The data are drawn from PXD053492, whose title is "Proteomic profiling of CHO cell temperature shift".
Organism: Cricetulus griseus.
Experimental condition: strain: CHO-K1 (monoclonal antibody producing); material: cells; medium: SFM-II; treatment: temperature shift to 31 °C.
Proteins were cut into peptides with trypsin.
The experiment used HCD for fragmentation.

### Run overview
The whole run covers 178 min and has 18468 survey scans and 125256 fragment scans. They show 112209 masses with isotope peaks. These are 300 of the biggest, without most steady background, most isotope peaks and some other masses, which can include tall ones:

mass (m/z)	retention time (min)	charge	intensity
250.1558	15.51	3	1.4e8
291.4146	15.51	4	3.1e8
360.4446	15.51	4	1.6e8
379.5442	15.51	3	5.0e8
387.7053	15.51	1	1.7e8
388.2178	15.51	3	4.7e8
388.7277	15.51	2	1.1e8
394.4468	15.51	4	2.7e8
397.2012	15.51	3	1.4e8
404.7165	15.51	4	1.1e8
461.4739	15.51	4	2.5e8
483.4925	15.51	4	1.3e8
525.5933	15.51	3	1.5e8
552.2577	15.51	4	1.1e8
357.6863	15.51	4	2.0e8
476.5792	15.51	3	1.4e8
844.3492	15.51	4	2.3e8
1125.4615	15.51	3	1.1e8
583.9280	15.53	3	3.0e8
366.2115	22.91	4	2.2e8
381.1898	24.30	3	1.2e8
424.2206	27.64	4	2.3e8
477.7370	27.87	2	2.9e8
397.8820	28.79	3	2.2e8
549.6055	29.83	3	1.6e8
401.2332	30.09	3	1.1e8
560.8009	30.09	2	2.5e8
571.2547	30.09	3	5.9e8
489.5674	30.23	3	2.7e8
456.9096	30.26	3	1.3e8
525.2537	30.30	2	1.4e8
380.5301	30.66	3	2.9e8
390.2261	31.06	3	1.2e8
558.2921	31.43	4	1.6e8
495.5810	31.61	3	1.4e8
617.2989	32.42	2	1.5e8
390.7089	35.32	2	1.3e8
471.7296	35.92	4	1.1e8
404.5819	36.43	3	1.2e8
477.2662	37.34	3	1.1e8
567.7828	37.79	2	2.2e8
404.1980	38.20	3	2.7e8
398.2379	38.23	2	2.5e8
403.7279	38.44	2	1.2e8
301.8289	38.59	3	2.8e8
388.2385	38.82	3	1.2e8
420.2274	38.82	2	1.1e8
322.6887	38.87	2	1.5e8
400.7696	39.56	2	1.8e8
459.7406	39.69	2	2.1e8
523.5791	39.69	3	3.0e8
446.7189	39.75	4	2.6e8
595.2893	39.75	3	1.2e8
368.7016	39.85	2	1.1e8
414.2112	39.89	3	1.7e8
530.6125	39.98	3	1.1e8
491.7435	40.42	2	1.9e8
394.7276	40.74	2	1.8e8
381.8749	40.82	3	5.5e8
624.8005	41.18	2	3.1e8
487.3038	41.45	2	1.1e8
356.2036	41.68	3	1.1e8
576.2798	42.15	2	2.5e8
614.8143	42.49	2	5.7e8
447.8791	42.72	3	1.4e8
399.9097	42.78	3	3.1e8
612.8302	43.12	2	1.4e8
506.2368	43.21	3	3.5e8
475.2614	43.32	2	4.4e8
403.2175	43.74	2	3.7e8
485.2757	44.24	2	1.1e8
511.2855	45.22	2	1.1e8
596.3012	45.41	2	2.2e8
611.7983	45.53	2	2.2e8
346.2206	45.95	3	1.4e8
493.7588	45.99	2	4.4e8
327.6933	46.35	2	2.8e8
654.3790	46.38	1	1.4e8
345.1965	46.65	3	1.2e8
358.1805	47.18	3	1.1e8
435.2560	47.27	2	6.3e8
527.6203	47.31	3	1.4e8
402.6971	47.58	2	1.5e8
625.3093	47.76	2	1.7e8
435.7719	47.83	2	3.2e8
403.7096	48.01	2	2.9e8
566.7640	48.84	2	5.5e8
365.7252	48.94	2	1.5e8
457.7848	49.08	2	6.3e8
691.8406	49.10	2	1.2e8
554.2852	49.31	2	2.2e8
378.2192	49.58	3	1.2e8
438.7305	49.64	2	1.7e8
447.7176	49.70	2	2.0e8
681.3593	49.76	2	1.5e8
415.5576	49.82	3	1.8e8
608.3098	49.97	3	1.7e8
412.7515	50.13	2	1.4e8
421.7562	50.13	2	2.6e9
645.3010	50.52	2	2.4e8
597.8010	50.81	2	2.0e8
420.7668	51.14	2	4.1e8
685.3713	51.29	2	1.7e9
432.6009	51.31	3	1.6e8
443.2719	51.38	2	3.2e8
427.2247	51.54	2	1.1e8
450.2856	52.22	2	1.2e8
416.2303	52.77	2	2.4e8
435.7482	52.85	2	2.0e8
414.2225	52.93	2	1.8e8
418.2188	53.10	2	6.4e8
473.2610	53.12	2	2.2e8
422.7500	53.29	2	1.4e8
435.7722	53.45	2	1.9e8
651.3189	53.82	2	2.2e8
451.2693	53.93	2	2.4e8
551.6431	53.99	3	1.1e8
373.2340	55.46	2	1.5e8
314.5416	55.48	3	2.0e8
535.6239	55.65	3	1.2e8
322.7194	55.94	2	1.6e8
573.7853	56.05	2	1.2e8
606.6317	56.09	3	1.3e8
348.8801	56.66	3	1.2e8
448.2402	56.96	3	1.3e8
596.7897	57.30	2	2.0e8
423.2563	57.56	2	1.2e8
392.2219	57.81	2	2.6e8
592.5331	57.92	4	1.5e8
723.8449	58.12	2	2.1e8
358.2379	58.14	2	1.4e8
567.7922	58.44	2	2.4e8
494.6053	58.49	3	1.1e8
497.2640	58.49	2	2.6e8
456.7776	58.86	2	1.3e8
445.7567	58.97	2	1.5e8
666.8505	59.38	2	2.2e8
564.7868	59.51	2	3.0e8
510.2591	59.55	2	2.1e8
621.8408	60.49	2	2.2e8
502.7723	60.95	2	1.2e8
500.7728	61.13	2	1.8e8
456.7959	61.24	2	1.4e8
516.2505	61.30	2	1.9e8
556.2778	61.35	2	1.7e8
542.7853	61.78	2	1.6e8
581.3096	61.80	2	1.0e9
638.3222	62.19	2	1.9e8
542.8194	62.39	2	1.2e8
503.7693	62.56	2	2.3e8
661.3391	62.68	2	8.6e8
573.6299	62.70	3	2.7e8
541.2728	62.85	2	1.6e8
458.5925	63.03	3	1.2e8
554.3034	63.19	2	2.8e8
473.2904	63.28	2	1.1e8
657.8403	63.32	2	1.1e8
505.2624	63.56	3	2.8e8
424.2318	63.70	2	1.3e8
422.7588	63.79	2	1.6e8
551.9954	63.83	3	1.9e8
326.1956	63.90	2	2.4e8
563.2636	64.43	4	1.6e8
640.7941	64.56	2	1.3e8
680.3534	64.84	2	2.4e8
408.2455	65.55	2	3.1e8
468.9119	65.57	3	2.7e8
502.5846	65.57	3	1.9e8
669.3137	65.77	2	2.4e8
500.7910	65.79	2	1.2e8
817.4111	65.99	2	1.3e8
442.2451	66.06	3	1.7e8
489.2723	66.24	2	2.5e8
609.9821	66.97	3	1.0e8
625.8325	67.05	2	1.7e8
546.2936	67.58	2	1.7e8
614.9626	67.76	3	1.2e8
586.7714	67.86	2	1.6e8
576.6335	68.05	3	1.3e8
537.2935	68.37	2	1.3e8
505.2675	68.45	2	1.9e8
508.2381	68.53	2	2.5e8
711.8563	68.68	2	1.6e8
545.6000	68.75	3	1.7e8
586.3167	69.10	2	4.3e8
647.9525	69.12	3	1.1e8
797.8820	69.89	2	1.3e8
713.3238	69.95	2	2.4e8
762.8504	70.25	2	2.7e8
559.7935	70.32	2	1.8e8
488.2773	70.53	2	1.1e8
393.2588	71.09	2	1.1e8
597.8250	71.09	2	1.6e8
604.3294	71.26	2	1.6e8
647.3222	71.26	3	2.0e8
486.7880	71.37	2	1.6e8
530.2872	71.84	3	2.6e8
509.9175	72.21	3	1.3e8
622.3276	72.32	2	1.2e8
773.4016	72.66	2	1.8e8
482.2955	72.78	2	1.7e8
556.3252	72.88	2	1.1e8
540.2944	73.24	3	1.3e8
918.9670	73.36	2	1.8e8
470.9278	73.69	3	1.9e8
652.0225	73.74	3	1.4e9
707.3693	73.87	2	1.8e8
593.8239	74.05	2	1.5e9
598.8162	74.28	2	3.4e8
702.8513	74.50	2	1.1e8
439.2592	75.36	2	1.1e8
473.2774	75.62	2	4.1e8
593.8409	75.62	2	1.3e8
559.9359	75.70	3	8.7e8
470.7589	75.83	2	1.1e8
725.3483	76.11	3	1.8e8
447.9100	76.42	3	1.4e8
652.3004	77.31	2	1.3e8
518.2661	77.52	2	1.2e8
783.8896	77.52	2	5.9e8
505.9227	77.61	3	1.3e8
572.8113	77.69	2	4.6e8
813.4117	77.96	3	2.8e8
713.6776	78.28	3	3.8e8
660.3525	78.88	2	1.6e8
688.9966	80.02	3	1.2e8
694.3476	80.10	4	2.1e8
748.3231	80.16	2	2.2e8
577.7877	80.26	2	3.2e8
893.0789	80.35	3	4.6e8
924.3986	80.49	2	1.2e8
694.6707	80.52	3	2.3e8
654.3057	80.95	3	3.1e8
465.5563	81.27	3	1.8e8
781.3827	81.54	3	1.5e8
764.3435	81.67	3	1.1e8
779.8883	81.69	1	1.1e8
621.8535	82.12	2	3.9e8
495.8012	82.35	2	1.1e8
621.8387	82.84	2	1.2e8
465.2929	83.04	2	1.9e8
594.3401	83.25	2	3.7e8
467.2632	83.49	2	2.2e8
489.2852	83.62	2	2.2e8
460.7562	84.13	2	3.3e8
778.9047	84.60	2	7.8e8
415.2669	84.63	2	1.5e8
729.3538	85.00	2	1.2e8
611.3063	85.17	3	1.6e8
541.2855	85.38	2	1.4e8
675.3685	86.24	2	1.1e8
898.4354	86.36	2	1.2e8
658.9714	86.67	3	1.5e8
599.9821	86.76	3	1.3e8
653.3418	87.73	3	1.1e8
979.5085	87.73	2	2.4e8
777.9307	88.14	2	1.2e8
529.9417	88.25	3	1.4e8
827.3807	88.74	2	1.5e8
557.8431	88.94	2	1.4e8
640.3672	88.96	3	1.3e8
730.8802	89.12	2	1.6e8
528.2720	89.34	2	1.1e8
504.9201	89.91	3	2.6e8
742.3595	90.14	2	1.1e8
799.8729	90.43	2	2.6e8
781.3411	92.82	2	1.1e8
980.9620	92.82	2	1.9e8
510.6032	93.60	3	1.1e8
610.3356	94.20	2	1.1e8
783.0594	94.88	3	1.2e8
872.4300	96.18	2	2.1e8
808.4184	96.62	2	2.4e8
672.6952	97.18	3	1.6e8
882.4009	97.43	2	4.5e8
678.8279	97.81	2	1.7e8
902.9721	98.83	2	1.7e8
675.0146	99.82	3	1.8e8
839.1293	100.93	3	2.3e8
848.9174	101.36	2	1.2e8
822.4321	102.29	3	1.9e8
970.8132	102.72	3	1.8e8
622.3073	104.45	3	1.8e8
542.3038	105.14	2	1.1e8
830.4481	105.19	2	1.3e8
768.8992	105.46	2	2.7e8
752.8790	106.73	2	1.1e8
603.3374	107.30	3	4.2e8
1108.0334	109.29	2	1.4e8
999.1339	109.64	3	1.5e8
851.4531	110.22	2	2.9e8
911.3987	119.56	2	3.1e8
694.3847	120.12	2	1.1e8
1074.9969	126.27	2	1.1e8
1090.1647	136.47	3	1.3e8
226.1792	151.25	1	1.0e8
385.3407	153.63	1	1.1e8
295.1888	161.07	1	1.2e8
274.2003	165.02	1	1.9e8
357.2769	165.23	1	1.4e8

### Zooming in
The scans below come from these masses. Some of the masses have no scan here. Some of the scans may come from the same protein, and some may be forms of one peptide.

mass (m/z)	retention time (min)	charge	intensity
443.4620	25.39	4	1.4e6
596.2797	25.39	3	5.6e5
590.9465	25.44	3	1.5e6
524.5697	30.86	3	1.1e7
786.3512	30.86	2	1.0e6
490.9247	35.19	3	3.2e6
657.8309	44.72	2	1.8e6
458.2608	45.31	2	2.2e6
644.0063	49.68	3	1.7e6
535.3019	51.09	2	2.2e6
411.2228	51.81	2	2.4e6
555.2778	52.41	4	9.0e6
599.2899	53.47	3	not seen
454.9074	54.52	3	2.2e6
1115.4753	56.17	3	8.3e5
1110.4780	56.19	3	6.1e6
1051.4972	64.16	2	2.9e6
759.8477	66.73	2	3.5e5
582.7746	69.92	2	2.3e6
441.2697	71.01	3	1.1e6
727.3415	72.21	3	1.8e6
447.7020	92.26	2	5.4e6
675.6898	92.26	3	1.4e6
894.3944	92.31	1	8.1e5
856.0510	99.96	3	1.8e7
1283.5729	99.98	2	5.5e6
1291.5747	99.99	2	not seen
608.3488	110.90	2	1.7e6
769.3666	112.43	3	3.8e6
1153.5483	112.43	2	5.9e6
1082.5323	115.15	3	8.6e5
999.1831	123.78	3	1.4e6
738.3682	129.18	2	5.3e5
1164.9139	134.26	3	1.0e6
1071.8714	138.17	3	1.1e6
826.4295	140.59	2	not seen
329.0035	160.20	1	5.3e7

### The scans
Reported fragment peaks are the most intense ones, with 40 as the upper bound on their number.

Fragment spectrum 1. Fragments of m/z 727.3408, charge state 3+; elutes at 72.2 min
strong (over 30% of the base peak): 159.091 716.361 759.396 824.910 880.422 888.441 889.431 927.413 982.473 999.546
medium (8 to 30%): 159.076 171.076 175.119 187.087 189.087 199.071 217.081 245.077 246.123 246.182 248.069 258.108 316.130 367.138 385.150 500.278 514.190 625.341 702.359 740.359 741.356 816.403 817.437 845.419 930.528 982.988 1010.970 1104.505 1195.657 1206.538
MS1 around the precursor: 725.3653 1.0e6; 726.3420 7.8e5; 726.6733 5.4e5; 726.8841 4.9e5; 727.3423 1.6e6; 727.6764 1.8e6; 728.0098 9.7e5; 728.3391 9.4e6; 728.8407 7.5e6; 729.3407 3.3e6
Assigned peaks: 246.182 y(2), 817.437 y(7), 930.528 y(8), 702.359 y(12)^2+, 759.396 y(13)^2+, 824.910 y(14)^2+, 889.431 y(15)^2+, 982.473 y(16)^2+, 217.081 b(2), 816.403 y(14)-17^2+, 880.422 y(15)-18^2+, 199.071 b(2)-18, 385.150 b(3)-18, 514.190 b(4)-18, 189.087 a(2), 258.108 int. EQ, 316.130 int. WE, 159.091 imm W
Sequences that fit: {"ESWEMNSEEKLEQSNIVK": 0.90}
Protein: peptidylprolyl isomerase (Fkbp4, A0A9J7JZX2)

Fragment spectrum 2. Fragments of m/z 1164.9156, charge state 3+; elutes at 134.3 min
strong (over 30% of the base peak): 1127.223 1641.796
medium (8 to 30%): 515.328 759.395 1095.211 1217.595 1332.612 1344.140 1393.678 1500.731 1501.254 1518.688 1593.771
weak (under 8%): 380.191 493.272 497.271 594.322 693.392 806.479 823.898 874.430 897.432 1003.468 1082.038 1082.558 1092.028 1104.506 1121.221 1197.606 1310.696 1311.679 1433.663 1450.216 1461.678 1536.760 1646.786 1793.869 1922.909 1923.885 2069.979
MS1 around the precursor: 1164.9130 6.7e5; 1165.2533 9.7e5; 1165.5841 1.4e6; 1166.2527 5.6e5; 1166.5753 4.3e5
Assigned peaks: 515.328 y(5), 759.395 y(7), 874.430 y(8), 1003.468 y(9), 1104.506 y(10), 1217.595 y(11), 1332.612 y(12), 1461.678 y(13), 1518.688 y(14), 1646.786 y(15), 823.898 y(15)^2+, 1793.869 y(16), 897.432 y(16)^2+, 1922.909 y(17), 2069.979 y(18), 1092.028 y(19)^2+, 1344.140 y(23)^2+, 1393.678 y(24)^2+, 1450.216 y(25)^2+, 1500.731 y(26)^2+, 1641.796 y(29)^2+, 1127.223 y(30)^3+, 493.272 b(5), 594.322 b(6), 806.479 b(8), 1310.696 b(12), 380.191 int. PPNA, 497.271 int. PNATL
Sequences that fit: {"IPPNATLVFEVELFEFKGEDLTEDEDGGIIR": 0.99}
Protein: peptidylprolyl isomerase (Fkbp4, A0A9J7JZX2)

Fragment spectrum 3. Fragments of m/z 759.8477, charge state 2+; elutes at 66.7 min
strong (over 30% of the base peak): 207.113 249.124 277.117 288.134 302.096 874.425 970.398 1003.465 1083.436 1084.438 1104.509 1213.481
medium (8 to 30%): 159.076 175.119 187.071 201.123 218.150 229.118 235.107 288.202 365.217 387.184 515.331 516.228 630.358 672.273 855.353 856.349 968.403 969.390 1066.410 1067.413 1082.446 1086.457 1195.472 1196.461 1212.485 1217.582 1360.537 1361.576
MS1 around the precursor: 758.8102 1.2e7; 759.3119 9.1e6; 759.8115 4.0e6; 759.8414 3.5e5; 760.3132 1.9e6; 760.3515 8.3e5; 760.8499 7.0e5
Relative to scan 2, this peptide measures about 1974.04 Da lighter. Shared peaks include that scan's y(5), y(8), y(9), y(10) and y(11).
Assigned peaks: 175.119 y(1), 288.202 y(2), 515.331 y(5), 630.358 y(6), 874.425 y(8), 1003.465 y(9), 1104.509 y(10), 1217.582 y(11), 187.071 b(2), 302.096 b(3), 516.228 b(5), 1213.481 b(12)-18, 159.076 a(2), 201.123 int. DL-28, 229.118 int. DL
Sequences that fit: {"GEDLTEDEDGGIIR": 0.99}
Protein: peptidylprolyl isomerase (Fkbp4, A0A9J7JZX2)

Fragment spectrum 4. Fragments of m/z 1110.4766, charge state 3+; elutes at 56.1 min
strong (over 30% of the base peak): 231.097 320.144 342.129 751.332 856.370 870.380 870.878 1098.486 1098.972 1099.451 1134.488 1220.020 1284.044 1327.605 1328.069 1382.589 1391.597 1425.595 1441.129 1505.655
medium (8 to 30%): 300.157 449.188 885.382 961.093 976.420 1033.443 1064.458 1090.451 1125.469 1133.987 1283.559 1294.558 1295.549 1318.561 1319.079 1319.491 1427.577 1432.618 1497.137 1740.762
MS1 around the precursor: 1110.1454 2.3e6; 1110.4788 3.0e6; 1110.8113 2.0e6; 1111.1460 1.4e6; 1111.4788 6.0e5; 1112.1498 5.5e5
Assigned peaks: 320.144 y(3), 449.188 y(4), 300.157 b(3), 751.332 b(8), 1064.458 b(11), 1294.558 b(13), 1425.595 b(14), 870.380 b(17)^2+, 976.420 b(19)^2+, 1033.443 b(20)^2+, 1098.972 b(21)^2+, 1134.488 b(22)^2+, 1220.020 b(24)^2+, 1284.044 b(25)^2+, 1391.597 b(27)^2+, 1441.129 b(28)^2+, 1505.655 b(29)^2+, 1090.451 b(21)-17^2+, 1125.469 b(22)-18^2+, 1318.561 b(26)-18^2+, 1382.589 b(27)-18^2+, 1432.618 b(28)-17^2+, 1497.137 b(29)-17^2+, 231.097 int. TE, 342.129 int. EPN(deam), 870.878 b(17)^2+ isotope
Sequences that fit: {"AEVAAGDHPTDTEMKGEPN(deam)NMAGNQSQVETEA": 0.70, "AEVAAGDHPTDTEMKGEPNN(deam)MAGNQSQVETEA": 0.05}
Too few site-determining ions to place the modification firmly.
Protein: peptidylprolyl isomerase (Fkbp4, A0A9J7JZX2), if the peptide is right

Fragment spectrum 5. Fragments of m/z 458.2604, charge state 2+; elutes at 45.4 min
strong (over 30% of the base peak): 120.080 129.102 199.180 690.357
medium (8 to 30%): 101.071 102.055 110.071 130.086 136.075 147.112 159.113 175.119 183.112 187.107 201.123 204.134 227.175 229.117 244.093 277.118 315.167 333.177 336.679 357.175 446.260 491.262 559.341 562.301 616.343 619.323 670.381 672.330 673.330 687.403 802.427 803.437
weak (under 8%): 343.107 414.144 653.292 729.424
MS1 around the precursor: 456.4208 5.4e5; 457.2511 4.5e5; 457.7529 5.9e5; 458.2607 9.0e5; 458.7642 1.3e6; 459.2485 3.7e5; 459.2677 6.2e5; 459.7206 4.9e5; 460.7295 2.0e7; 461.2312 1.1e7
Assigned peaks: 147.112 y(1), 204.134 y(2), 333.177 y(3), 446.260 y(4), 559.341 y(5), 687.403 y(6), 802.427 y(7), 229.117 b(2), 357.175 b(3), 129.102 y(1)-18, 130.086 y(1)-17, 187.107 y(2)-17, 315.167 y(3)-18, 670.381 y(6)-17, 201.123 a(2), 101.071 imm Q, 102.055 imm E
Sequences that fit: {"LDQIIEGK": 0.99}
Protein: Zinc finger protein ZPR1 (I79_019552, G3I7Q5)
Apparently also in the isolation window: LIQAC(cam)ALK [z=2] - 227.175 b(2), 491.262 y(4), 562.301 y(5), 690.357 y(6), 803.437 y(7)

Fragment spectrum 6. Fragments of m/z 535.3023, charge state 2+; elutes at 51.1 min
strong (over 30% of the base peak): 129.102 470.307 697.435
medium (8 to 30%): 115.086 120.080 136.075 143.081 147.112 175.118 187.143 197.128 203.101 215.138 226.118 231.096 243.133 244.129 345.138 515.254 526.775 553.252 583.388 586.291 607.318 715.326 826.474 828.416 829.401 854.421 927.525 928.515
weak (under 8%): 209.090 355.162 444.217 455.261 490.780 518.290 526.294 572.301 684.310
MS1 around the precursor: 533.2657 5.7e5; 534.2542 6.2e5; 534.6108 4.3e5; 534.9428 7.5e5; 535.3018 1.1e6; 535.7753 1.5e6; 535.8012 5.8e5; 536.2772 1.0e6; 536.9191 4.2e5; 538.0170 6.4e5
Assigned peaks: 175.118 y(1), 470.307 y(4), 583.388 y(5), 697.435 y(6), 826.474 y(7), 927.525 y(8), 143.081 b(2), 244.129 b(3), 455.261 y(8)-18^2+, 490.780 y(9)-18^2+, 226.118 b(3)-18, 355.162 b(4)-18, 115.086 a(2), 526.294 parent-18^2+, 197.128 int. PV, 203.101 int. TE-28, 231.096 int. TE, 345.138 int. TEN
Sequences that fit: {"AATENIPVVR": 0.99}
Protein: Parafibromin (Cdc73, A0A8C2N0A2)
Apparently also in the isolation window: ELLEAAGPDR [z=2] - 243.133 b(2), 444.217 y(4), 515.254 y(5), 586.291 y(6), 828.416 y(8)

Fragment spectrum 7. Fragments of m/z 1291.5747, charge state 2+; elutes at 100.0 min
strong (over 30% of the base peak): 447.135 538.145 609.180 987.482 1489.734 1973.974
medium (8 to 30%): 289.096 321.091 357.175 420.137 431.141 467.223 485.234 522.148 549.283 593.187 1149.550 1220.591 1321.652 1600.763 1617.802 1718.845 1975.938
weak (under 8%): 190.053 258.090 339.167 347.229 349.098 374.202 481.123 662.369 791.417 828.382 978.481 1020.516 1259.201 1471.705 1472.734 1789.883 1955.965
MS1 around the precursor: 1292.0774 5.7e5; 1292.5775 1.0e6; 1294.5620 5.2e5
Assigned peaks: 347.229 y(3), 549.283 y(5), 662.369 y(6), 791.417 y(7), 1020.516 y(9), 1149.550 y(10), 1220.591 y(11), 1321.652 y(12), 1489.734 y(14), 1617.802 y(15), 1718.845 y(16), 1789.883 y(17), 1973.974 y(19), 987.482 y(19)^2+, 190.053 b(1), 321.091 b(2), 481.123 b(3), 538.145 b(4), 609.180 b(5), 1471.705 y(14)-18, 1472.734 y(14)-17, 1600.763 y(15)-17, 1955.965 y(19)-18, 978.481 y(19)-18^2+, 289.096 int. C(cam)GA, 349.098 int. MC(cam)G, 357.175 int. PSAT, 420.137 int. MC(cam)GA, 485.234 int. PSATQ
Sequences that fit: {"(ac)-M(ox)MC(cam)GAPSATQPATAETQEISDTVK": 0.70, "(ac)-MM(ox)C(cam)GAPSATQPATAETQEISDTVK": 0.30}
Too few site-determining ions to place the modification firmly.
Protein: Cystatin-B (Cstb, G3IKQ6)

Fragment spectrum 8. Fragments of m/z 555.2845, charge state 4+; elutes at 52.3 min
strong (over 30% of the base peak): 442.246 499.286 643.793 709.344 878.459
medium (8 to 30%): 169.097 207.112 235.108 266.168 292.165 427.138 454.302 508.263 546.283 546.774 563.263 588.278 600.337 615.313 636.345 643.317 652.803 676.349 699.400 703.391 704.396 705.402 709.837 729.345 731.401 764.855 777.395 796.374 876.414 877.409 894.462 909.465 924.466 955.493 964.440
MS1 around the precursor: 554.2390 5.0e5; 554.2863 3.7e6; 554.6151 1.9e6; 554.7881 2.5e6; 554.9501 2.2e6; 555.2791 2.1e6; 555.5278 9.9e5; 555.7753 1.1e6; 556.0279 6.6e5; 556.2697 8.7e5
Assigned peaks: 877.409 y(8), 499.286 b(6)
Sequences that fit: {"LSGAIGERIVGGDDATEVNSEK picked at isotope +1": 0.20, "LEGC(cam)GRPKELGPSPNHRTGR": 0.20}
The fragments do not clearly separate these candidates.
Protein: Kinesin-like protein KIF13B isoform X4 (Kif13b, A0A9J7EY05), if the peptide is right

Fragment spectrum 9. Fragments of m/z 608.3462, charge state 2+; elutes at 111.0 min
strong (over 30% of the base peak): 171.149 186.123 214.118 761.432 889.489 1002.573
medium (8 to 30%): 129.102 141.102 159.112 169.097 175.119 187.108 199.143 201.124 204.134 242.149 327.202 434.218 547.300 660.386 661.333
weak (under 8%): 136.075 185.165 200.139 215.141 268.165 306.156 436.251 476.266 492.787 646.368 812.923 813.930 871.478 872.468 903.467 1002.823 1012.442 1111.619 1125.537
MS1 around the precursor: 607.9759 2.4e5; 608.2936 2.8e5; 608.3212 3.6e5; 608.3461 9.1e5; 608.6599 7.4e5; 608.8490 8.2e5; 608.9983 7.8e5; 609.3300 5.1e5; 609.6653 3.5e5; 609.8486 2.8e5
Assigned peaks: 175.119 y(1), 306.156 y(2), 434.218 y(3), 547.300 y(4), 660.386 y(5), 761.432 y(6), 889.489 y(7), 1002.573 y(8), 214.118 b(2), 327.202 b(3), 871.478 y(7)-18, 872.468 y(7)-17, 492.787 y(8)-18^2+, 186.123 a(2), 215.141 int. TL, 242.149 int. LQ
Sequences that fit: {"NVLQTLLQMR": 0.99}
Protein: Mitochondrial ribosomal protein S35 (A0A8C2MKH3)

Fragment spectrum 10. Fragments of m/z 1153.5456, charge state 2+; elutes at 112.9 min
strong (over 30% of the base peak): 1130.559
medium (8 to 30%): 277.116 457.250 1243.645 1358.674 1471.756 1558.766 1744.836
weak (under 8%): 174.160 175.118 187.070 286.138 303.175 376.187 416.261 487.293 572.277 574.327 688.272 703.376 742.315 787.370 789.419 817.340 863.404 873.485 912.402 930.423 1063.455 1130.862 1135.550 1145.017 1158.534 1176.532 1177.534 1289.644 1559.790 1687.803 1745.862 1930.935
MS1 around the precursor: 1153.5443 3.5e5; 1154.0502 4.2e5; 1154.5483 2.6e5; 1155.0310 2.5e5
Assigned peaks: 175.118 y(1), 303.175 y(2), 416.261 y(3), 487.293 y(4), 574.327 y(5), 703.376 y(6), 873.485 y(8), 1130.559 y(10), 1243.645 y(11), 1358.674 y(12), 1471.756 y(13), 1558.766 y(14), 1687.803 y(15), 1744.836 y(16), 1930.935 y(18), 277.116 b(2), 376.187 b(3), 1063.455 b(10), 1176.532 b(11), 817.340 b(8)-18, 930.423 b(9)-18, 1158.534 b(11)-18, 1145.017 parent-17^2+, 187.070 int. GE, 286.138 int. EVG, 1177.534 b(11) isotope
Sequences that fit: {"FEVGEGESLDLPC(cam)GLESAIQR": 0.99}
Protein: peptidylprolyl isomerase (Fkbp4, A0A9J7JZX2)

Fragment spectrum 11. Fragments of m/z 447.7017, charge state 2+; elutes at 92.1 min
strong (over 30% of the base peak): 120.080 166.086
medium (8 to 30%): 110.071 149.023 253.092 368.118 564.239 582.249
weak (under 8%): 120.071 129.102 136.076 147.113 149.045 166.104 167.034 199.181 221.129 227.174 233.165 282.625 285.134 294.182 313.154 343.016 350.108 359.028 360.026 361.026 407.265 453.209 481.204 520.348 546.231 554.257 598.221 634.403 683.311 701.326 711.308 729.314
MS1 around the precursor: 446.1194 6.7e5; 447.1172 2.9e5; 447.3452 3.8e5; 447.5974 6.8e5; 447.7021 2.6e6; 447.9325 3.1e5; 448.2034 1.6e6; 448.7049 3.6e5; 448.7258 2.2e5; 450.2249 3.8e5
Assigned peaks: 166.086 y(1), 313.154 y(2), 253.092 b(2), 368.118 b(3), 481.204 b(4), 582.249 b(5), 729.314 b(6), 350.108 b(3)-18, 564.239 b(5)-18, 282.625 b(5)-18^2+, 711.308 b(6)-18, 453.209 a(4), 554.257 a(5), 701.326 a(6), 110.071 imm H, 120.080 imm F
Sequences that fit: {"HDDLTFF": 0.99}
Protein: Cystatin-B (Cstb, G3IKQ6)

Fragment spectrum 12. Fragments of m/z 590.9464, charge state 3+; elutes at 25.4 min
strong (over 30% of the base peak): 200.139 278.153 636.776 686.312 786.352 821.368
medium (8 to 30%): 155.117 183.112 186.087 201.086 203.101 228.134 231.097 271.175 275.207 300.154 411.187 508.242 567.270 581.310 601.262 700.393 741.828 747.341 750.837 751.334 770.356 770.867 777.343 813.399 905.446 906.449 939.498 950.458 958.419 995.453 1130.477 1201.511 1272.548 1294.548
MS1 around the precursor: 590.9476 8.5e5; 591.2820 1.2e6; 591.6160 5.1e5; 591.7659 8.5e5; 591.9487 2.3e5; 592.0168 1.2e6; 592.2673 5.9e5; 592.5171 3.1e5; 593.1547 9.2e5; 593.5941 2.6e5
Assigned peaks: 278.153 y(2), 508.242 y(4), 821.368 y(7), 411.187 y(7)^2+, 958.419 y(8), 1130.477 y(10), 1201.511 y(11), 601.262 y(11)^2+, 1272.548 y(12), 636.776 y(12)^2+, 686.312 y(13)^2+, 750.837 y(14)^2+, 786.352 y(15)^2+, 567.270 y(16)^3+, 200.139 b(2), 271.175 b(3), 813.399 b(9), 950.458 b(10), 747.341 b(15)^2+, 741.828 y(14)-18^2+, 777.343 y(15)-18^2+, 183.112 b(2)-17, 201.086 int. AE, 203.101 int. TE-28, 231.097 int. TE, 300.154 int. AEV, 751.334 y(14)^2+ isotope
Sequences that fit: {"AKAEVAAGDHPTDTEMK": 0.99}
Protein: peptidylprolyl isomerase (Fkbp4, A0A9J7JZX2)

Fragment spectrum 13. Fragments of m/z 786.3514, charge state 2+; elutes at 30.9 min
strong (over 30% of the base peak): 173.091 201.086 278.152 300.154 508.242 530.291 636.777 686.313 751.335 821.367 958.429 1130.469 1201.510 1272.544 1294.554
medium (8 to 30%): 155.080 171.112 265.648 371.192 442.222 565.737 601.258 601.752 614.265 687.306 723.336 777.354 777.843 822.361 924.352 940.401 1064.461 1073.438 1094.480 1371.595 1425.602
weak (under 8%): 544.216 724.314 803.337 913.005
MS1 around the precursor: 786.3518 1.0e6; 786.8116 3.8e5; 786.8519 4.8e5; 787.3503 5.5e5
Compared with scan 12, the neutral mass is about 199.13 Da lighter. The peaks in common include that scan's y(7), y(8), y(10), y(11), y(11)^2+, y(12), y(12)^2+ and y(13)^2+. Shifted by that mass: scan 12's b(10) to 751.335 (b(8) here).
Assigned peaks: 278.152 y(2), 508.242 y(4), 724.314 y(6), 821.367 y(7), 958.429 y(8), 1130.469 y(10), 565.737 y(10)^2+, 1201.510 y(11), 601.258 y(11)^2+, 1272.544 y(12), 636.777 y(12)^2+, 686.313 y(13)^2+, 201.086 b(2), 300.154 b(3), 371.192 b(4), 442.222 b(5), 751.335 b(8), 1064.461 b(11), 1294.554 b(13), 1425.602 b(14), 173.091 a(2), 723.336 a(8), 777.354 parent-18^2+, 777.843 parent-17^2+, 171.112 int. VA
Sequences that fit: {"AEVAAGDHPTDTEMK": 0.99}
Protein: peptidylprolyl isomerase (Fkbp4, A0A9J7JZX2)

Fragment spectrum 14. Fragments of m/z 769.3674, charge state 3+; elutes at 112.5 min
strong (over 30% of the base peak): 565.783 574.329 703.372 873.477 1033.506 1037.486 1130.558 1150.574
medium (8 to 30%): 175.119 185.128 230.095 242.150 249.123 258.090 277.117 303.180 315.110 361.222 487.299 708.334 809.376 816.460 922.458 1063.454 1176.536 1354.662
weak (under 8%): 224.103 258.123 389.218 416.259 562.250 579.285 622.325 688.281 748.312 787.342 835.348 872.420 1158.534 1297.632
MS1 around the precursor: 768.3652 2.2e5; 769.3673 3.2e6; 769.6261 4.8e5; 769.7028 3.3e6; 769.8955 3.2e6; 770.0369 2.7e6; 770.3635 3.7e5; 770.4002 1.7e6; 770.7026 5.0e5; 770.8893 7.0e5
The same neutral mass as scan 10, at another charge and at about the same time. The peaks in common include that scan's y(1), y(2), y(3), y(4), y(5), y(6), y(8) and y(10).
Assigned peaks: 175.119 y(1), 303.180 y(2), 416.259 y(3), 487.299 y(4), 574.329 y(5), 703.372 y(6), 816.460 y(7), 873.477 y(8), 1033.506 y(9), 1130.558 y(10), 565.783 y(10)^2+, 622.325 y(11)^2+, 277.117 b(2), 562.250 b(5), 748.312 b(7), 835.348 b(8), 1063.454 b(10), 1176.536 b(11), 1158.534 b(11)-18, 249.123 a(2), 185.128 int. AI, 230.095 int. PC(cam)-28, 242.150 int. IQ, 258.090 int. PC(cam), 315.110 int. PC(cam)G
Sequences that fit: {"FEVGEGESLDLPC(cam)GLESAIQR": 0.99}
Protein: peptidylprolyl isomerase (Fkbp4, A0A9J7JZX2)

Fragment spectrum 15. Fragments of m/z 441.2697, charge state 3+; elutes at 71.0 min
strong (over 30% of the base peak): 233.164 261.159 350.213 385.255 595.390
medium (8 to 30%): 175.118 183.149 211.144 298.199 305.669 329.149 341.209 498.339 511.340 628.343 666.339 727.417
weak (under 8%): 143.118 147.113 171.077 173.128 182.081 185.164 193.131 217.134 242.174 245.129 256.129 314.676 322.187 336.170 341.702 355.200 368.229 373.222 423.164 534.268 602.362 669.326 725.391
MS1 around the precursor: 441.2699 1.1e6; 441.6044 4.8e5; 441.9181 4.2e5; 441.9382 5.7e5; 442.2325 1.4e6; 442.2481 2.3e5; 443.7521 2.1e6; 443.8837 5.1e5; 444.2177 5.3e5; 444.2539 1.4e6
Assigned peaks: 175.118 y(1), 385.255 y(3), 193.131 y(3)^2+, 498.339 y(4), 595.390 y(5), 298.199 y(5)^2+, 245.129 b(2), 373.222 b(3), 628.343 b(6), 314.676 b(6)^2+, 727.417 b(7), 368.229 y(3)-17, 305.669 b(6)-18^2+, 217.134 a(2), 183.149 int. PL-28, 211.144 int. PL, 256.129 int. PSA, 355.200 int. PSAV
Sequences that fit: {"PFKPSAVPLPIR": 0.99}
Protein: Mitochondrial ribosomal protein S35 (A0A8C2MKH3)

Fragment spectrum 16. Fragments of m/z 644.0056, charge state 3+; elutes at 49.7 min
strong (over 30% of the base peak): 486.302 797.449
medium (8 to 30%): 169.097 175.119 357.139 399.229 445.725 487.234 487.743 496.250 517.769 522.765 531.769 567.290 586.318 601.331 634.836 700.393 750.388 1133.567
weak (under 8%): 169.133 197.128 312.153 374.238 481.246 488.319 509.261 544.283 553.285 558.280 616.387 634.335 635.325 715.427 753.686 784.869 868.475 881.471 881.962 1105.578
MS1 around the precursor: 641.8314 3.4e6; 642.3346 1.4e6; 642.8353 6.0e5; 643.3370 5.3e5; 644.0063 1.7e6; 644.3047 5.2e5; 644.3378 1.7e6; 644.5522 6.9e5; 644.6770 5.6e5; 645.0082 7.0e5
Assigned peaks: 175.119 y(1), 486.302 y(4), 601.331 y(5), 700.393 y(6), 797.449 y(7), 399.229 y(7)^2+, 881.471 y(16)^2+, 169.097 b(2), 750.388 b(7), 481.246 b(9)^2+, 531.769 b(10)^2+, 1133.567 b(11), 567.290 b(11)^2+, 522.765 b(10)-18^2+, 558.280 b(11)-18^2+, 1105.578 a(11), 169.133 int. PV-28, 197.128 int. PV, 312.153 int. PVD
Sequences that fit: {"APEQRPAPNTAPVDPTLR": 0.99}
Protein: Parafibromin (Cdc73, A0A8C2N0A2)

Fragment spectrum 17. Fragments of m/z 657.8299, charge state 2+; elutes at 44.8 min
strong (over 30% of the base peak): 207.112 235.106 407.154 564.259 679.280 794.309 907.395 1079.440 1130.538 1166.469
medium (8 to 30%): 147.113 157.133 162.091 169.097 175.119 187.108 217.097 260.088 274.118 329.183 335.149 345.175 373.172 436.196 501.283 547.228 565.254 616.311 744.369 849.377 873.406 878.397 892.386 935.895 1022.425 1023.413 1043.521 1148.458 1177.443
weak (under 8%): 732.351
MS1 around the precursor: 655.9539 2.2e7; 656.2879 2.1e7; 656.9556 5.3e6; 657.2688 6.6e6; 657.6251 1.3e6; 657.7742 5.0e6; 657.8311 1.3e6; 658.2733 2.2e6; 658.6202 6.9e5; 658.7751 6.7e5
Assigned peaks: 175.119 y(1), 501.283 y(4), 616.311 y(5), 744.369 y(6), 873.406 y(7), 1043.521 y(9), 1130.538 y(10), 329.183 b(4), 157.133 a(2)
Sequences that fit: {"AISGLEQDQPTR": 0.90}
Protein: Zinc finger protein ZPR1 (I79_019552, G3I7Q5)
Apparently also in the isolation window: FSGDLDDQTC(cam)R [z=2] - 335.149 y(2), 436.196 y(3), 564.259 y(4), 794.309 y(6), 907.395 y(7), 1022.425 y(8)

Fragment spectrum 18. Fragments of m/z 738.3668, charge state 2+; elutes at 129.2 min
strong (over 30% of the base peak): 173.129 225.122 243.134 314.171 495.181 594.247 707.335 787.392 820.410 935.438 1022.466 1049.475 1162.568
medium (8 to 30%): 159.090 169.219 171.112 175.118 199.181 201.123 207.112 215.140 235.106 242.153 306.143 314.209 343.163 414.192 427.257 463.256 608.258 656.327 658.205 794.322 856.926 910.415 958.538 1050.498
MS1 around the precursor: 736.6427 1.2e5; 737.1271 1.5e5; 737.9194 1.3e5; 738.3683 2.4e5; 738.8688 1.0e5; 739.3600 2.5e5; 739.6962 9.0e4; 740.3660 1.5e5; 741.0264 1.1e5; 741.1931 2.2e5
Assigned peaks: 175.118 y(1), 495.181 y(3), 594.247 y(4), 707.335 y(5), 820.410 y(6), 935.438 y(7), 1049.475 y(8), 1162.568 y(9), 243.134 b(2), 314.171 b(3), 427.257 b(4), 656.327 b(6), 225.122 b(2)-18, 215.140 a(2), 343.163 int. LND
Sequences that fit: {"(ac)-SLALNDLLVC(cam)C(cam)R": 0.99}
Protein: Serine-protein kinase ATM (LOC100754226, A0A9J7G270)

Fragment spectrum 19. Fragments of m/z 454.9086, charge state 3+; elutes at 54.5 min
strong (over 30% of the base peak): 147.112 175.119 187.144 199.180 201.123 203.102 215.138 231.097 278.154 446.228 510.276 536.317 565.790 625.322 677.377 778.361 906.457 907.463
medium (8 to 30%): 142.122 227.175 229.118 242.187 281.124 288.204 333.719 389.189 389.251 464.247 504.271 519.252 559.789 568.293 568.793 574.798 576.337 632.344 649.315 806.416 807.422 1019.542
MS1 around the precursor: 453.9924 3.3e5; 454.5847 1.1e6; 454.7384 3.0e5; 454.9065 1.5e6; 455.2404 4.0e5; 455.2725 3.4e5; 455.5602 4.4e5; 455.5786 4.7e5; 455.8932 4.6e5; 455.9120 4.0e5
Assigned peaks: 147.112 y(1), 278.154 y(2), 649.315 y(5), 778.361 y(6), 906.457 y(7), 1019.542 y(8), 510.276 y(8)^2+, 574.798 y(9)^2+, 625.322 y(10)^2+, 215.138 b(2), 389.189 y(3)-18, 565.790 y(9)-18^2+, 187.144 a(2)
Sequences that fit: {"ITELKEEIEMK": 0.99}
Protein: Prefoldin subunit 4 (Pfdn4, A0A8C2LU07)

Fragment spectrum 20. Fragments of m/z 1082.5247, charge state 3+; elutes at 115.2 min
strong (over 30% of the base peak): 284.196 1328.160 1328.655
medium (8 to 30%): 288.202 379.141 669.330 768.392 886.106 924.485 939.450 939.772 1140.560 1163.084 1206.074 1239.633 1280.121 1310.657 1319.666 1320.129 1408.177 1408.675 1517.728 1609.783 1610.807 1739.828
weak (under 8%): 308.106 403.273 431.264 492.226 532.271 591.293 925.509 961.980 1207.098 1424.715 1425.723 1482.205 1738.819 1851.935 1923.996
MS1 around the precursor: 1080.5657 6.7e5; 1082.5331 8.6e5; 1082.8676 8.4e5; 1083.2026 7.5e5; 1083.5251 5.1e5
Assigned peaks: 288.202 y(2), 532.271 y(4), 669.330 y(5), 768.392 y(6), 924.485 y(8), 1140.560 y(10), 1239.633 y(11), 1310.657 y(12), 1424.715 y(13), 1609.783 y(15), 1738.819 y(16), 1851.935 y(17), 961.980 y(18)^2+, 1206.074 y(23)^2+, 1328.160 y(25)^2+, 1408.177 y(26)^2+, 284.196 b(3), 431.264 b(4), 591.293 b(5), 403.273 a(4), 308.106 int. FC(cam), 379.141 int. AFC(cam), 1328.655 y(25)^2+ isotope, 1425.723 y(13) isotope, 1739.828 y(16) isotope
Sequences that fit: {"LVAFC(cam)PFSSSQVALENANAVSEGVVHEDLR": 0.90}
Protein: Nucleolar protein 56 (Nop56, G3H451)

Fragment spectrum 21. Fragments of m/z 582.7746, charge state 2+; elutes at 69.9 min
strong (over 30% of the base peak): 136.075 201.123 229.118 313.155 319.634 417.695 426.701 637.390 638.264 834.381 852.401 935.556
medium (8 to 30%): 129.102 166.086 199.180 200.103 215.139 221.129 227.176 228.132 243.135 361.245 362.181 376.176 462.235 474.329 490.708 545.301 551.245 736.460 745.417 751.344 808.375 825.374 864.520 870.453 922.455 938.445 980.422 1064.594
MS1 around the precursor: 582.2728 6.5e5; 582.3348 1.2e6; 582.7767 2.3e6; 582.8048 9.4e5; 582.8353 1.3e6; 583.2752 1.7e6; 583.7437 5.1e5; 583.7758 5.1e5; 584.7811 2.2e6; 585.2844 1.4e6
Against scan 11, the neutral mass is about 270.15 Da heavier. Shared peaks include scan 11's y(1) and y(2). Shifted by that mass: scan 11's b(3) to 638.264 (b(5) here), b(4) to 751.344 (b(6) here), b(5) to 852.401 (b(7) here).
Assigned peaks: 166.086 y(1), 313.155 y(2), 638.264 b(5), 319.634 b(5)^2+, 751.344 b(6), 376.176 b(6)^2+, 852.401 b(7), 426.701 b(7)^2+, 834.381 b(7)-18, 417.695 b(7)-18^2+
Sequences that fit: {"NRHDDLTFF": 0.98}
Protein: Cystatin-B (Cstb, G3IKQ6)
Apparently also in the isolation window: VEAQVYILTK [z=2] - 229.118 b(2), 361.245 y(3), 474.329 y(4), 637.390 y(5), 736.460 y(6), 864.520 y(7), 935.556 y(8), 1064.594 y(9)

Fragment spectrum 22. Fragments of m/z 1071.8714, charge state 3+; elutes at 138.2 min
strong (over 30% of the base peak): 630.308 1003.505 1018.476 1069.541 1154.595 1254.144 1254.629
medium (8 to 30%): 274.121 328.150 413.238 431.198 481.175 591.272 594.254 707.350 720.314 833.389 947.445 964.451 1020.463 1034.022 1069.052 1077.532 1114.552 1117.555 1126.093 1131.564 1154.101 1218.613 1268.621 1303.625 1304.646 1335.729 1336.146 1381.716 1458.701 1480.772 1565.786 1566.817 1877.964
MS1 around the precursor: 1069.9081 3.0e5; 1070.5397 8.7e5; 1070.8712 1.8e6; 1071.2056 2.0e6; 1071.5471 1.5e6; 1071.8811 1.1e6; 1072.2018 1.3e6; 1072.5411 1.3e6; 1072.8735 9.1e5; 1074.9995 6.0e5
Assigned peaks: 630.308 y(5), 1003.505 y(8), 1131.564 y(9), 1268.621 y(10), 1381.716 y(11), 1480.772 y(12), 1069.052 y(18)^2+, 1154.101 y(20)^2+, 1218.613 y(21)^2+, 1254.144 y(22)^2+, 1458.701 y(25)^2+, 413.238 b(4), 707.350 b(6), 964.451 b(9), 1077.532 b(10), 1154.595 b(21)^2+, 1114.552 y(9)-17, 481.175 int. DMYA
Sequences that fit: {"ALIDMYAEGIADLDEIVLHQPYIPQEEK": 0.99}
Protein: Glutathione S-transferase (A0A8C2QK40)

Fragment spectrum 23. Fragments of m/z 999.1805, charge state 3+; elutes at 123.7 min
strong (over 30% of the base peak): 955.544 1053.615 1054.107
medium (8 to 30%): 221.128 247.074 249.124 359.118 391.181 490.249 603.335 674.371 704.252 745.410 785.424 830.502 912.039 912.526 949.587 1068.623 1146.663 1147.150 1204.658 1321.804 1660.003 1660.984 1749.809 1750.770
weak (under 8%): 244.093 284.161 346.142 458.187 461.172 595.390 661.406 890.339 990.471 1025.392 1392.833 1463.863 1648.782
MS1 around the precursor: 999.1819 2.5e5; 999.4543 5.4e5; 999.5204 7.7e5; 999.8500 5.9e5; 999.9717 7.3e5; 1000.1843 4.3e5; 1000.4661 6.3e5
Assigned peaks: 595.390 y(5), 949.587 y(9), 1321.804 y(12), 661.406 y(12)^2+, 1392.833 y(13), 1463.863 y(14), 1660.003 y(16), 830.502 y(16)^2+, 912.039 y(17)^2+, 1053.615 y(20)^2+, 1146.663 y(21)^2+, 247.074 b(2), 346.142 b(3), 461.172 b(4), 704.252 b(6), 890.339 b(7), 284.161 int. PSV, 359.118 int. DQD, 458.187 int. DVDQ
Sequences that fit: {"MDVDQDWPSVYPVAAPFKPSAVPLPIR": 0.90}
Protein: Mitochondrial ribosomal protein S35 (A0A8C2MKH3)

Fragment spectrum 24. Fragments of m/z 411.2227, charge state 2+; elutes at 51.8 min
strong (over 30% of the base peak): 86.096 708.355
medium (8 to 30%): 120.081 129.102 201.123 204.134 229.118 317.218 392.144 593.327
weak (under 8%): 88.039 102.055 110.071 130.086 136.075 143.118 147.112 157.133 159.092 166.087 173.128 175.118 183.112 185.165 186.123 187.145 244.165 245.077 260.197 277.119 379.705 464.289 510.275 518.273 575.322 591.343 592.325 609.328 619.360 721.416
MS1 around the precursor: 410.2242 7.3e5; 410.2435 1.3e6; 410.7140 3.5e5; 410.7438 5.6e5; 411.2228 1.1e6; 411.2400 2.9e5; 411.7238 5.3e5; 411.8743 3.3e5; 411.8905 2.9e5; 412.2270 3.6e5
Assigned peaks: 147.112 y(1), 204.134 y(2), 317.218 y(3), 464.289 y(4), 593.327 y(5), 708.355 y(6), 229.118 b(2), 129.102 y(1)-18, 130.086 y(1)-17, 186.123 y(2)-18, 575.322 y(5)-18, 201.123 a(2), 245.077 int. DE, 277.119 int. EF, 392.144 int. DEF, 86.096 imm L/I, 88.039 imm D, 102.055 imm E, 120.081 imm F
Sequences that fit: {"IDEFIGK": 0.99}
Protein: Zinc finger protein ZPR1 (I79_019552, G3I7Q5)

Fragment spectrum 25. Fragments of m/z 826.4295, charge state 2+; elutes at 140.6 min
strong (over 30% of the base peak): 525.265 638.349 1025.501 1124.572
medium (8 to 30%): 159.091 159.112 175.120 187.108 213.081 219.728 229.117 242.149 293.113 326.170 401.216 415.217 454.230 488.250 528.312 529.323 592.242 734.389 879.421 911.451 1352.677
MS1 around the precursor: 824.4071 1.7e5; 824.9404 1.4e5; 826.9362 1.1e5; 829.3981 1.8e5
Assigned peaks: 175.120 y(1), 401.216 y(3), 488.250 y(4), 911.451 y(7), 1025.501 y(8), 1124.572 y(9), 1352.677 y(11), 187.108 b(2), 415.217 b(4), 528.312 b(5), 159.112 a(2), 229.117 int. LD
Sequences that fit: {"SVLDLVNYFLSPER": 0.90}
Protein: ubiquitinyl hydrolase 1 (Usp35, A0A9J7GT43)

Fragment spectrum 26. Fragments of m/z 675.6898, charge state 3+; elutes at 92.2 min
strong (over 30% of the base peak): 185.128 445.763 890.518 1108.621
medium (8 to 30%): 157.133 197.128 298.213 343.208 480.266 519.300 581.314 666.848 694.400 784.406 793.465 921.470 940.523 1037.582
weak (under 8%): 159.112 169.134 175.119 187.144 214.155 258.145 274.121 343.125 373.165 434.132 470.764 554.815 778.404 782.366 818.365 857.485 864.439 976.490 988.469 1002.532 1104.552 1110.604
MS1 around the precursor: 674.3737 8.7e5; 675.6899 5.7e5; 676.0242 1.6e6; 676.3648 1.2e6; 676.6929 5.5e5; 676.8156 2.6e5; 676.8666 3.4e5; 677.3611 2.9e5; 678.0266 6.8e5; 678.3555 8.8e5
Assigned peaks: 175.119 y(1), 343.208 y(3), 480.266 y(4), 581.314 y(5), 694.400 y(6), 793.465 y(7), 890.518 y(8), 445.763 y(8)^2+, 1037.582 y(9), 519.300 y(9)^2+, 1108.621 y(10), 554.815 y(10)^2+, 784.406 y(15)^2+, 864.439 y(16)^2+, 185.128 b(2), 298.213 b(3), 818.365 b(8), 988.469 b(10), 157.133 a(2), 169.134 int. PV-28, 197.128 int. PV, 258.145 int. SVA, 274.121 int. LC(cam), 434.132 int. C(cam)SAD
Sequences that fit: {"LALC(cam)SADSVAFPVLTHPAR": 0.99}
Protein: GTPase-activating protein and VPS9 domain-containing protein 1 (Gapvd1, A0A8C2QG51)

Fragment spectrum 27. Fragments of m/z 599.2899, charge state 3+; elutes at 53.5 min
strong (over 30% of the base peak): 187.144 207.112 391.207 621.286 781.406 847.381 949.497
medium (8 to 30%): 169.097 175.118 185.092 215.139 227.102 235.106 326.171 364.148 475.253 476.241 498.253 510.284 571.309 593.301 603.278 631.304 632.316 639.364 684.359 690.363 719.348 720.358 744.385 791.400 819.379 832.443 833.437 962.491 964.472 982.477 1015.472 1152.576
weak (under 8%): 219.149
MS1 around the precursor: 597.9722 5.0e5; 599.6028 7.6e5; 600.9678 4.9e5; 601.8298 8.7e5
Assigned peaks: 498.253 y(4), 684.359 y(6), 781.406 y(7), 391.207 y(7)^2+, 949.497 y(9), 475.253 y(9)^2+, 621.286 b(5), 847.381 b(7), 1015.472 b(9), 603.278 b(5)-18, 169.097 int. PA, 185.092 int. PS, 227.102 int. EP, 364.148 int. FTD
Sequences that fit: {"KFTDEPEPAPSVSYTK": 0.90}
Protein: Nucleolar protein 56 (Nop56, G3H451)

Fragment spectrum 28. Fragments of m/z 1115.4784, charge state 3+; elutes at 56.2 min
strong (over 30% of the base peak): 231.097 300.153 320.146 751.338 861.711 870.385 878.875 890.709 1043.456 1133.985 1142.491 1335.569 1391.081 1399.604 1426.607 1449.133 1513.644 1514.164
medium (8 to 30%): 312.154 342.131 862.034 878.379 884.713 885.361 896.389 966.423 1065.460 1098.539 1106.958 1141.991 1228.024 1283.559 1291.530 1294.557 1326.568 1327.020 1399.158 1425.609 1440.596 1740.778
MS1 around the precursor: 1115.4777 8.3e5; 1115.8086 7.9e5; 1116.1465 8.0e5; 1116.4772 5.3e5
Relative to scan 13, this peptide measures about 1772.73 Da heavier. Recurring here: that scan's b(3), b(8), b(13) and b(14).
Assigned peaks: 320.146 y(3), 300.153 b(3), 751.338 b(8), 1294.557 b(13), 1425.609 b(14), 870.385 b(17)^2+, 1141.991 b(22)^2+, 1291.530 b(25)^2+, 1514.164 y(29)-18^2+, 1326.568 b(26)-17^2+, 1142.491 b(22)^2+ isotope, 1426.607 b(14) isotope
Sequences that fit: {"AEVAAGDHPTDTEMKGEPNNM(ox)AGNQSQVETEA": 0.85, "AEVAAGDHPTDTEM(ox)KGEPNNMAGNQSQVETEA": 0.05}
Too few site-determining ions to place the modification firmly.
Protein: peptidylprolyl isomerase (Fkbp4, A0A9J7JZX2)

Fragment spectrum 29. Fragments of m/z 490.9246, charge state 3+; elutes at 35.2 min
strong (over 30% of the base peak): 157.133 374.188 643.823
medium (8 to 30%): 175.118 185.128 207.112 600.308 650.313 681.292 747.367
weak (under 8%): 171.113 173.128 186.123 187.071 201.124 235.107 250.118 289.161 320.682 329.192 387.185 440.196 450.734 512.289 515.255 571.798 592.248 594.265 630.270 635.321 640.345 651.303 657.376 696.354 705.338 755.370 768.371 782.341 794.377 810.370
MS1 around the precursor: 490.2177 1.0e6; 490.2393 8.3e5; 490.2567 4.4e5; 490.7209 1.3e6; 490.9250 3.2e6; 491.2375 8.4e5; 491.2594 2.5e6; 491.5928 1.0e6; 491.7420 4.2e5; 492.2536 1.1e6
Assigned peaks: 175.118 y(1), 657.376 y(5), 329.192 y(5)^2+, 450.734 y(7)^2+, 515.255 y(8)^2+, 571.798 y(9)^2+, 600.308 y(10)^2+, 643.823 y(11)^2+, 185.128 b(2), 512.289 y(4)-17, 640.345 y(5)-17, 320.682 y(5)-17^2+, 755.370 y(6)-17, 157.133 a(2), 171.113 int. GL, 173.128 int. IS-28, 201.124 int. IS, 387.185 int. SGLE
Sequences that fit: {"AISGLEQDQPTRR": 0.99}
Protein: Zinc finger protein ZPR1 (I79_019552, G3I7Q5)

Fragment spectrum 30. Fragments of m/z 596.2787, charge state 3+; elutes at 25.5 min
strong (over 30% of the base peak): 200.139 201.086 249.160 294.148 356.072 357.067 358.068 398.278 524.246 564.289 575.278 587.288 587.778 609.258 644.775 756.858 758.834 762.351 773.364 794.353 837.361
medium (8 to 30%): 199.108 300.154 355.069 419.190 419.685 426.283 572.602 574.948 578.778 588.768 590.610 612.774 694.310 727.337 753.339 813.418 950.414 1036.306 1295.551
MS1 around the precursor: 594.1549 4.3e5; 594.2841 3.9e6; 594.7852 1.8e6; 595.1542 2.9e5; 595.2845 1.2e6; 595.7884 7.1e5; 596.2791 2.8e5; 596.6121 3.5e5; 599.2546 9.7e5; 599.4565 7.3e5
Relative to scan 12, this peptide measures about 16.00 Da heavier. The peaks in common include scan 12's b(2) and b(9). Moved by the same mass, divided by the ion's charge: scan 12's y(2) to 294.148, y(4) to 524.246, y(7) to 837.361, y(7)^2+ to 419.190, y(11)^2+ to 609.258.
Assigned peaks: 294.148 y(2), 524.246 y(4), 837.361 y(7), 419.190 y(7)^2+, 609.258 y(11)^2+, 644.775 y(12)^2+, 694.310 y(13)^2+, 758.834 y(14)^2+, 794.353 y(15)^2+, 572.602 y(16)^3+, 200.139 b(2), 813.418 b(9), 773.364 y(7)-64, 612.774 y(12)-64^2+, 762.351 y(15)-64^2+, 574.948 parent-64^3+, 590.610 parent-17^3+, 300.154 int. AEV, 575.278 parent-64^3+ isotope
Sequences that fit: {"AKAEVAAGDHPTDTEM(ox)K": 0.99}
Protein: peptidylprolyl isomerase (Fkbp4, A0A9J7JZX2)

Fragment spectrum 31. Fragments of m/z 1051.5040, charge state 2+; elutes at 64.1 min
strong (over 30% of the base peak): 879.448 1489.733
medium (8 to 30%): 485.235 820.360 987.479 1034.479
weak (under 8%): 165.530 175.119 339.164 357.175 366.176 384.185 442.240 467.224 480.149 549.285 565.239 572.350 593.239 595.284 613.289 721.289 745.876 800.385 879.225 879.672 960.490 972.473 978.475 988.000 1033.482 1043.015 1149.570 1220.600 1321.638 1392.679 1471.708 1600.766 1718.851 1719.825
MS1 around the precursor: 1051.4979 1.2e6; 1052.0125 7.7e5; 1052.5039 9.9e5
Assigned peaks: 549.285 y(5), 1149.570 y(10), 1220.600 y(11), 1321.638 y(12), 1392.679 y(13), 1489.733 y(14), 1718.851 y(16), 987.479 y(19)^2+, 384.185 b(5), 485.235 b(6), 613.289 b(7), 1471.708 y(14)-18, 1600.766 y(15)-17, 800.385 y(15)-18^2+, 978.475 y(19)-18^2+, 366.176 b(5)-18, 467.224 b(6)-18, 595.284 b(7)-18, 1043.015 parent-17^2+, 357.175 int. PSAT
Sequences that fit: {"GAPSATQPATAETQEISDTVK": 0.90}
Protein: Cystatin-B (Cstb, G3IKQ6)

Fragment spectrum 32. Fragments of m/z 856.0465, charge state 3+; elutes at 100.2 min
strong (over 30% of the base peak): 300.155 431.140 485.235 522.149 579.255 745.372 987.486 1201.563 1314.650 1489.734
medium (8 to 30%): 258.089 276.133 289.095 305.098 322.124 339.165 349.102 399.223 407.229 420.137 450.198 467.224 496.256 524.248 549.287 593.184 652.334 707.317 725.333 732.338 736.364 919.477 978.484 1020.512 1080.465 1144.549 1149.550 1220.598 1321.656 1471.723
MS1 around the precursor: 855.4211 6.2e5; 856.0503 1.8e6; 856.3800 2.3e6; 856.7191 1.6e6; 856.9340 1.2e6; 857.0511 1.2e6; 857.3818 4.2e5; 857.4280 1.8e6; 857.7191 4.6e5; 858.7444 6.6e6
Compared with scan 31, this peptide measures about 464.12 Da heavier. Shared peaks include scan 31's y(5), y(10), y(11), y(12), y(14) and y(19)^2+.
Assigned peaks: 549.287 y(5), 919.477 y(8), 1020.512 y(9), 1149.550 y(10), 1220.598 y(11), 1321.656 y(12), 1489.734 y(14), 745.372 y(14)^2+, 987.486 y(19)^2+, 305.098 b(2), 522.149 b(4), 593.184 b(5), 1471.723 y(14)-18, 736.364 y(14)-18^2+, 978.484 y(19)-18^2+, 289.095 int. C(cam)GA, 349.102 int. MC(cam)G, 420.137 int. MC(cam)GA, 485.235 int. PSATQ
Sequences that fit: {"(ac)-MMC(cam)GAPSATQPATAETQEISDTVK": 0.90}
Protein: Cystatin-B (Cstb, G3IKQ6)
Apparently also in the isolation window: GEIVIGGQNISMGYFK [z=2] - 300.155 b(3), 399.223 b(4), 732.338 y(6), 1144.549 y(10), 1201.563 y(11), 1314.650 y(12)

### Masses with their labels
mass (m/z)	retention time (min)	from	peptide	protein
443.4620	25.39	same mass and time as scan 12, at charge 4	AKAEVAAGDHPTDTEMK	Fkbp4
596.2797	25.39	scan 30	AKAEVAAGDHPTDTEM(ox)K	Fkbp4
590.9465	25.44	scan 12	AKAEVAAGDHPTDTEMK	Fkbp4
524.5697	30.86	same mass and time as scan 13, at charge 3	AEVAAGDHPTDTEMK	Fkbp4
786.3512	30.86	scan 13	AEVAAGDHPTDTEMK	Fkbp4
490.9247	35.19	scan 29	AISGLEQDQPTRR	Zinc finger protein ZPR1 (G3I7Q5)
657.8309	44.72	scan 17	AISGLEQDQPTR	Zinc finger protein ZPR1 (G3I7Q5)
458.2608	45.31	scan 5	LDQIIEGK	Zinc finger protein ZPR1 (G3I7Q5)
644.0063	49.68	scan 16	APEQRPAPNTAPVDPTLR	Cdc73
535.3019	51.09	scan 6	AATENIPVVR	Cdc73
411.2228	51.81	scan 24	IDEFIGK	Zinc finger protein ZPR1 (G3I7Q5)
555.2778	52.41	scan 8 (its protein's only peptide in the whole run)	LSGAIGERIVGGDDATEVNSEK picked at isotope +1 (only a guess)	Kif13b, if the peptide is right (rests on one peptide)
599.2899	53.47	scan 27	KFTDEPEPAPSVSYTK	Nop56
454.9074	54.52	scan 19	ITELKEEIEMK	Pfdn4
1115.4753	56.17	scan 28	AEVAAGDHPTDTEMKGEPNNM(ox)AGNQSQVETEA (site uncertain)	Fkbp4
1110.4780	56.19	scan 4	AEVAAGDHPTDTEMKGEPN(deam)NMAGNQSQVETEA (uncertain)	Fkbp4, if the peptide is right
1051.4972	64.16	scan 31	GAPSATQPATAETQEISDTVK	Cstb
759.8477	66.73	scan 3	GEDLTEDEDGGIIR	Fkbp4
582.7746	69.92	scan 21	NRHDDLTFF	Cstb
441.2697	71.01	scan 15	PFKPSAVPLPIR	Mitochondrial ribosomal protein S35 (A0A8C2MKH3)
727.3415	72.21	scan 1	ESWEMNSEEKLEQSNIVK	Fkbp4
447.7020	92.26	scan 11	HDDLTFF	Cstb
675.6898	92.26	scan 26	LALC(cam)SADSVAFPVLTHPAR	Gapvd1
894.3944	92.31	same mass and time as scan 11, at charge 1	HDDLTFF	Cstb
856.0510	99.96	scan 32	(ac)-MMC(cam)GAPSATQPATAETQEISDTVK	Cstb
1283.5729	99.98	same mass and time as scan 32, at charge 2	(ac)-MMC(cam)GAPSATQPATAETQEISDTVK	Cstb
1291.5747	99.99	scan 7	(ac)-M(ox)MC(cam)GAPSATQPATAETQEISDTVK (site uncertain)	Cstb
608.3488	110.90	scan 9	NVLQTLLQMR	Mitochondrial ribosomal protein S35 (A0A8C2MKH3)
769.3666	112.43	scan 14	FEVGEGESLDLPC(cam)GLESAIQR	Fkbp4
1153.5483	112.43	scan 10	FEVGEGESLDLPC(cam)GLESAIQR	Fkbp4
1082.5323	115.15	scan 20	LVAFC(cam)PFSSSQVALENANAVSEGVVHEDLR	Nop56
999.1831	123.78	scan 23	MDVDQDWPSVYPVAAPFKPSAVPLPIR	Mitochondrial ribosomal protein S35 (A0A8C2MKH3)
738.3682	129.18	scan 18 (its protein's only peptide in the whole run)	(ac)-SLALNDLLVC(cam)C(cam)R	Serine-protein kinase ATM (A0A9J7G270) (rests on one peptide)
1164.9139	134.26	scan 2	IPPNATLVFEVELFEFKGEDLTEDEDGGIIR	Fkbp4
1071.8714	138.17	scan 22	ALIDMYAEGIADLDEIVLHQPYIPQEEK	Glutathione S-transferase (A0A8C2QK40)
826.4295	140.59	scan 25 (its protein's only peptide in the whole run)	SVLDLVNYFLSPER	Usp35 (rests on one peptide)
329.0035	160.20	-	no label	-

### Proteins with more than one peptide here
- Scans 1, 2, 3, 10, 12, 13, 14, 28 and 30: 7 peptides of peptidylprolyl isomerase (Fkbp4, A0A9J7JZX2). These scans cover residues 122-152, 190-210, 257-274 and 425-458 of its 458 residues. Scan 4 may belong here too.
- Scans 5, 17, 24 and 29: 4 peptides of Zinc finger protein ZPR1 (I79_019552, G3I7Q5). These scans cover residues 153-165, 175-181 and 391-398 of its 503 residues.
- Scans 6 and 16: 2 peptides of Parafibromin (Cdc73, A0A8C2N0A2). These scans cover residues 78-87 and 264-281 of its 531 residues.
- Scans 7, 11, 21, 31 and 32: 4 peptides of Cystatin-B (Cstb, G3IKQ6). These scans cover residues 1-24 and 90-98 of its 98 residues.
- Scans 9, 15 and 23: 3 peptides of Mitochondrial ribosomal protein S35 (A0A8C2MKH3). These scans cover residues 57-83 and 258-267 of its 321 residues.
- Scans 20 and 27: 2 peptides of Nucleolar protein 56 (Nop56, G3H451). These scans cover residues 48-77 and 562-577 of its 592 residues.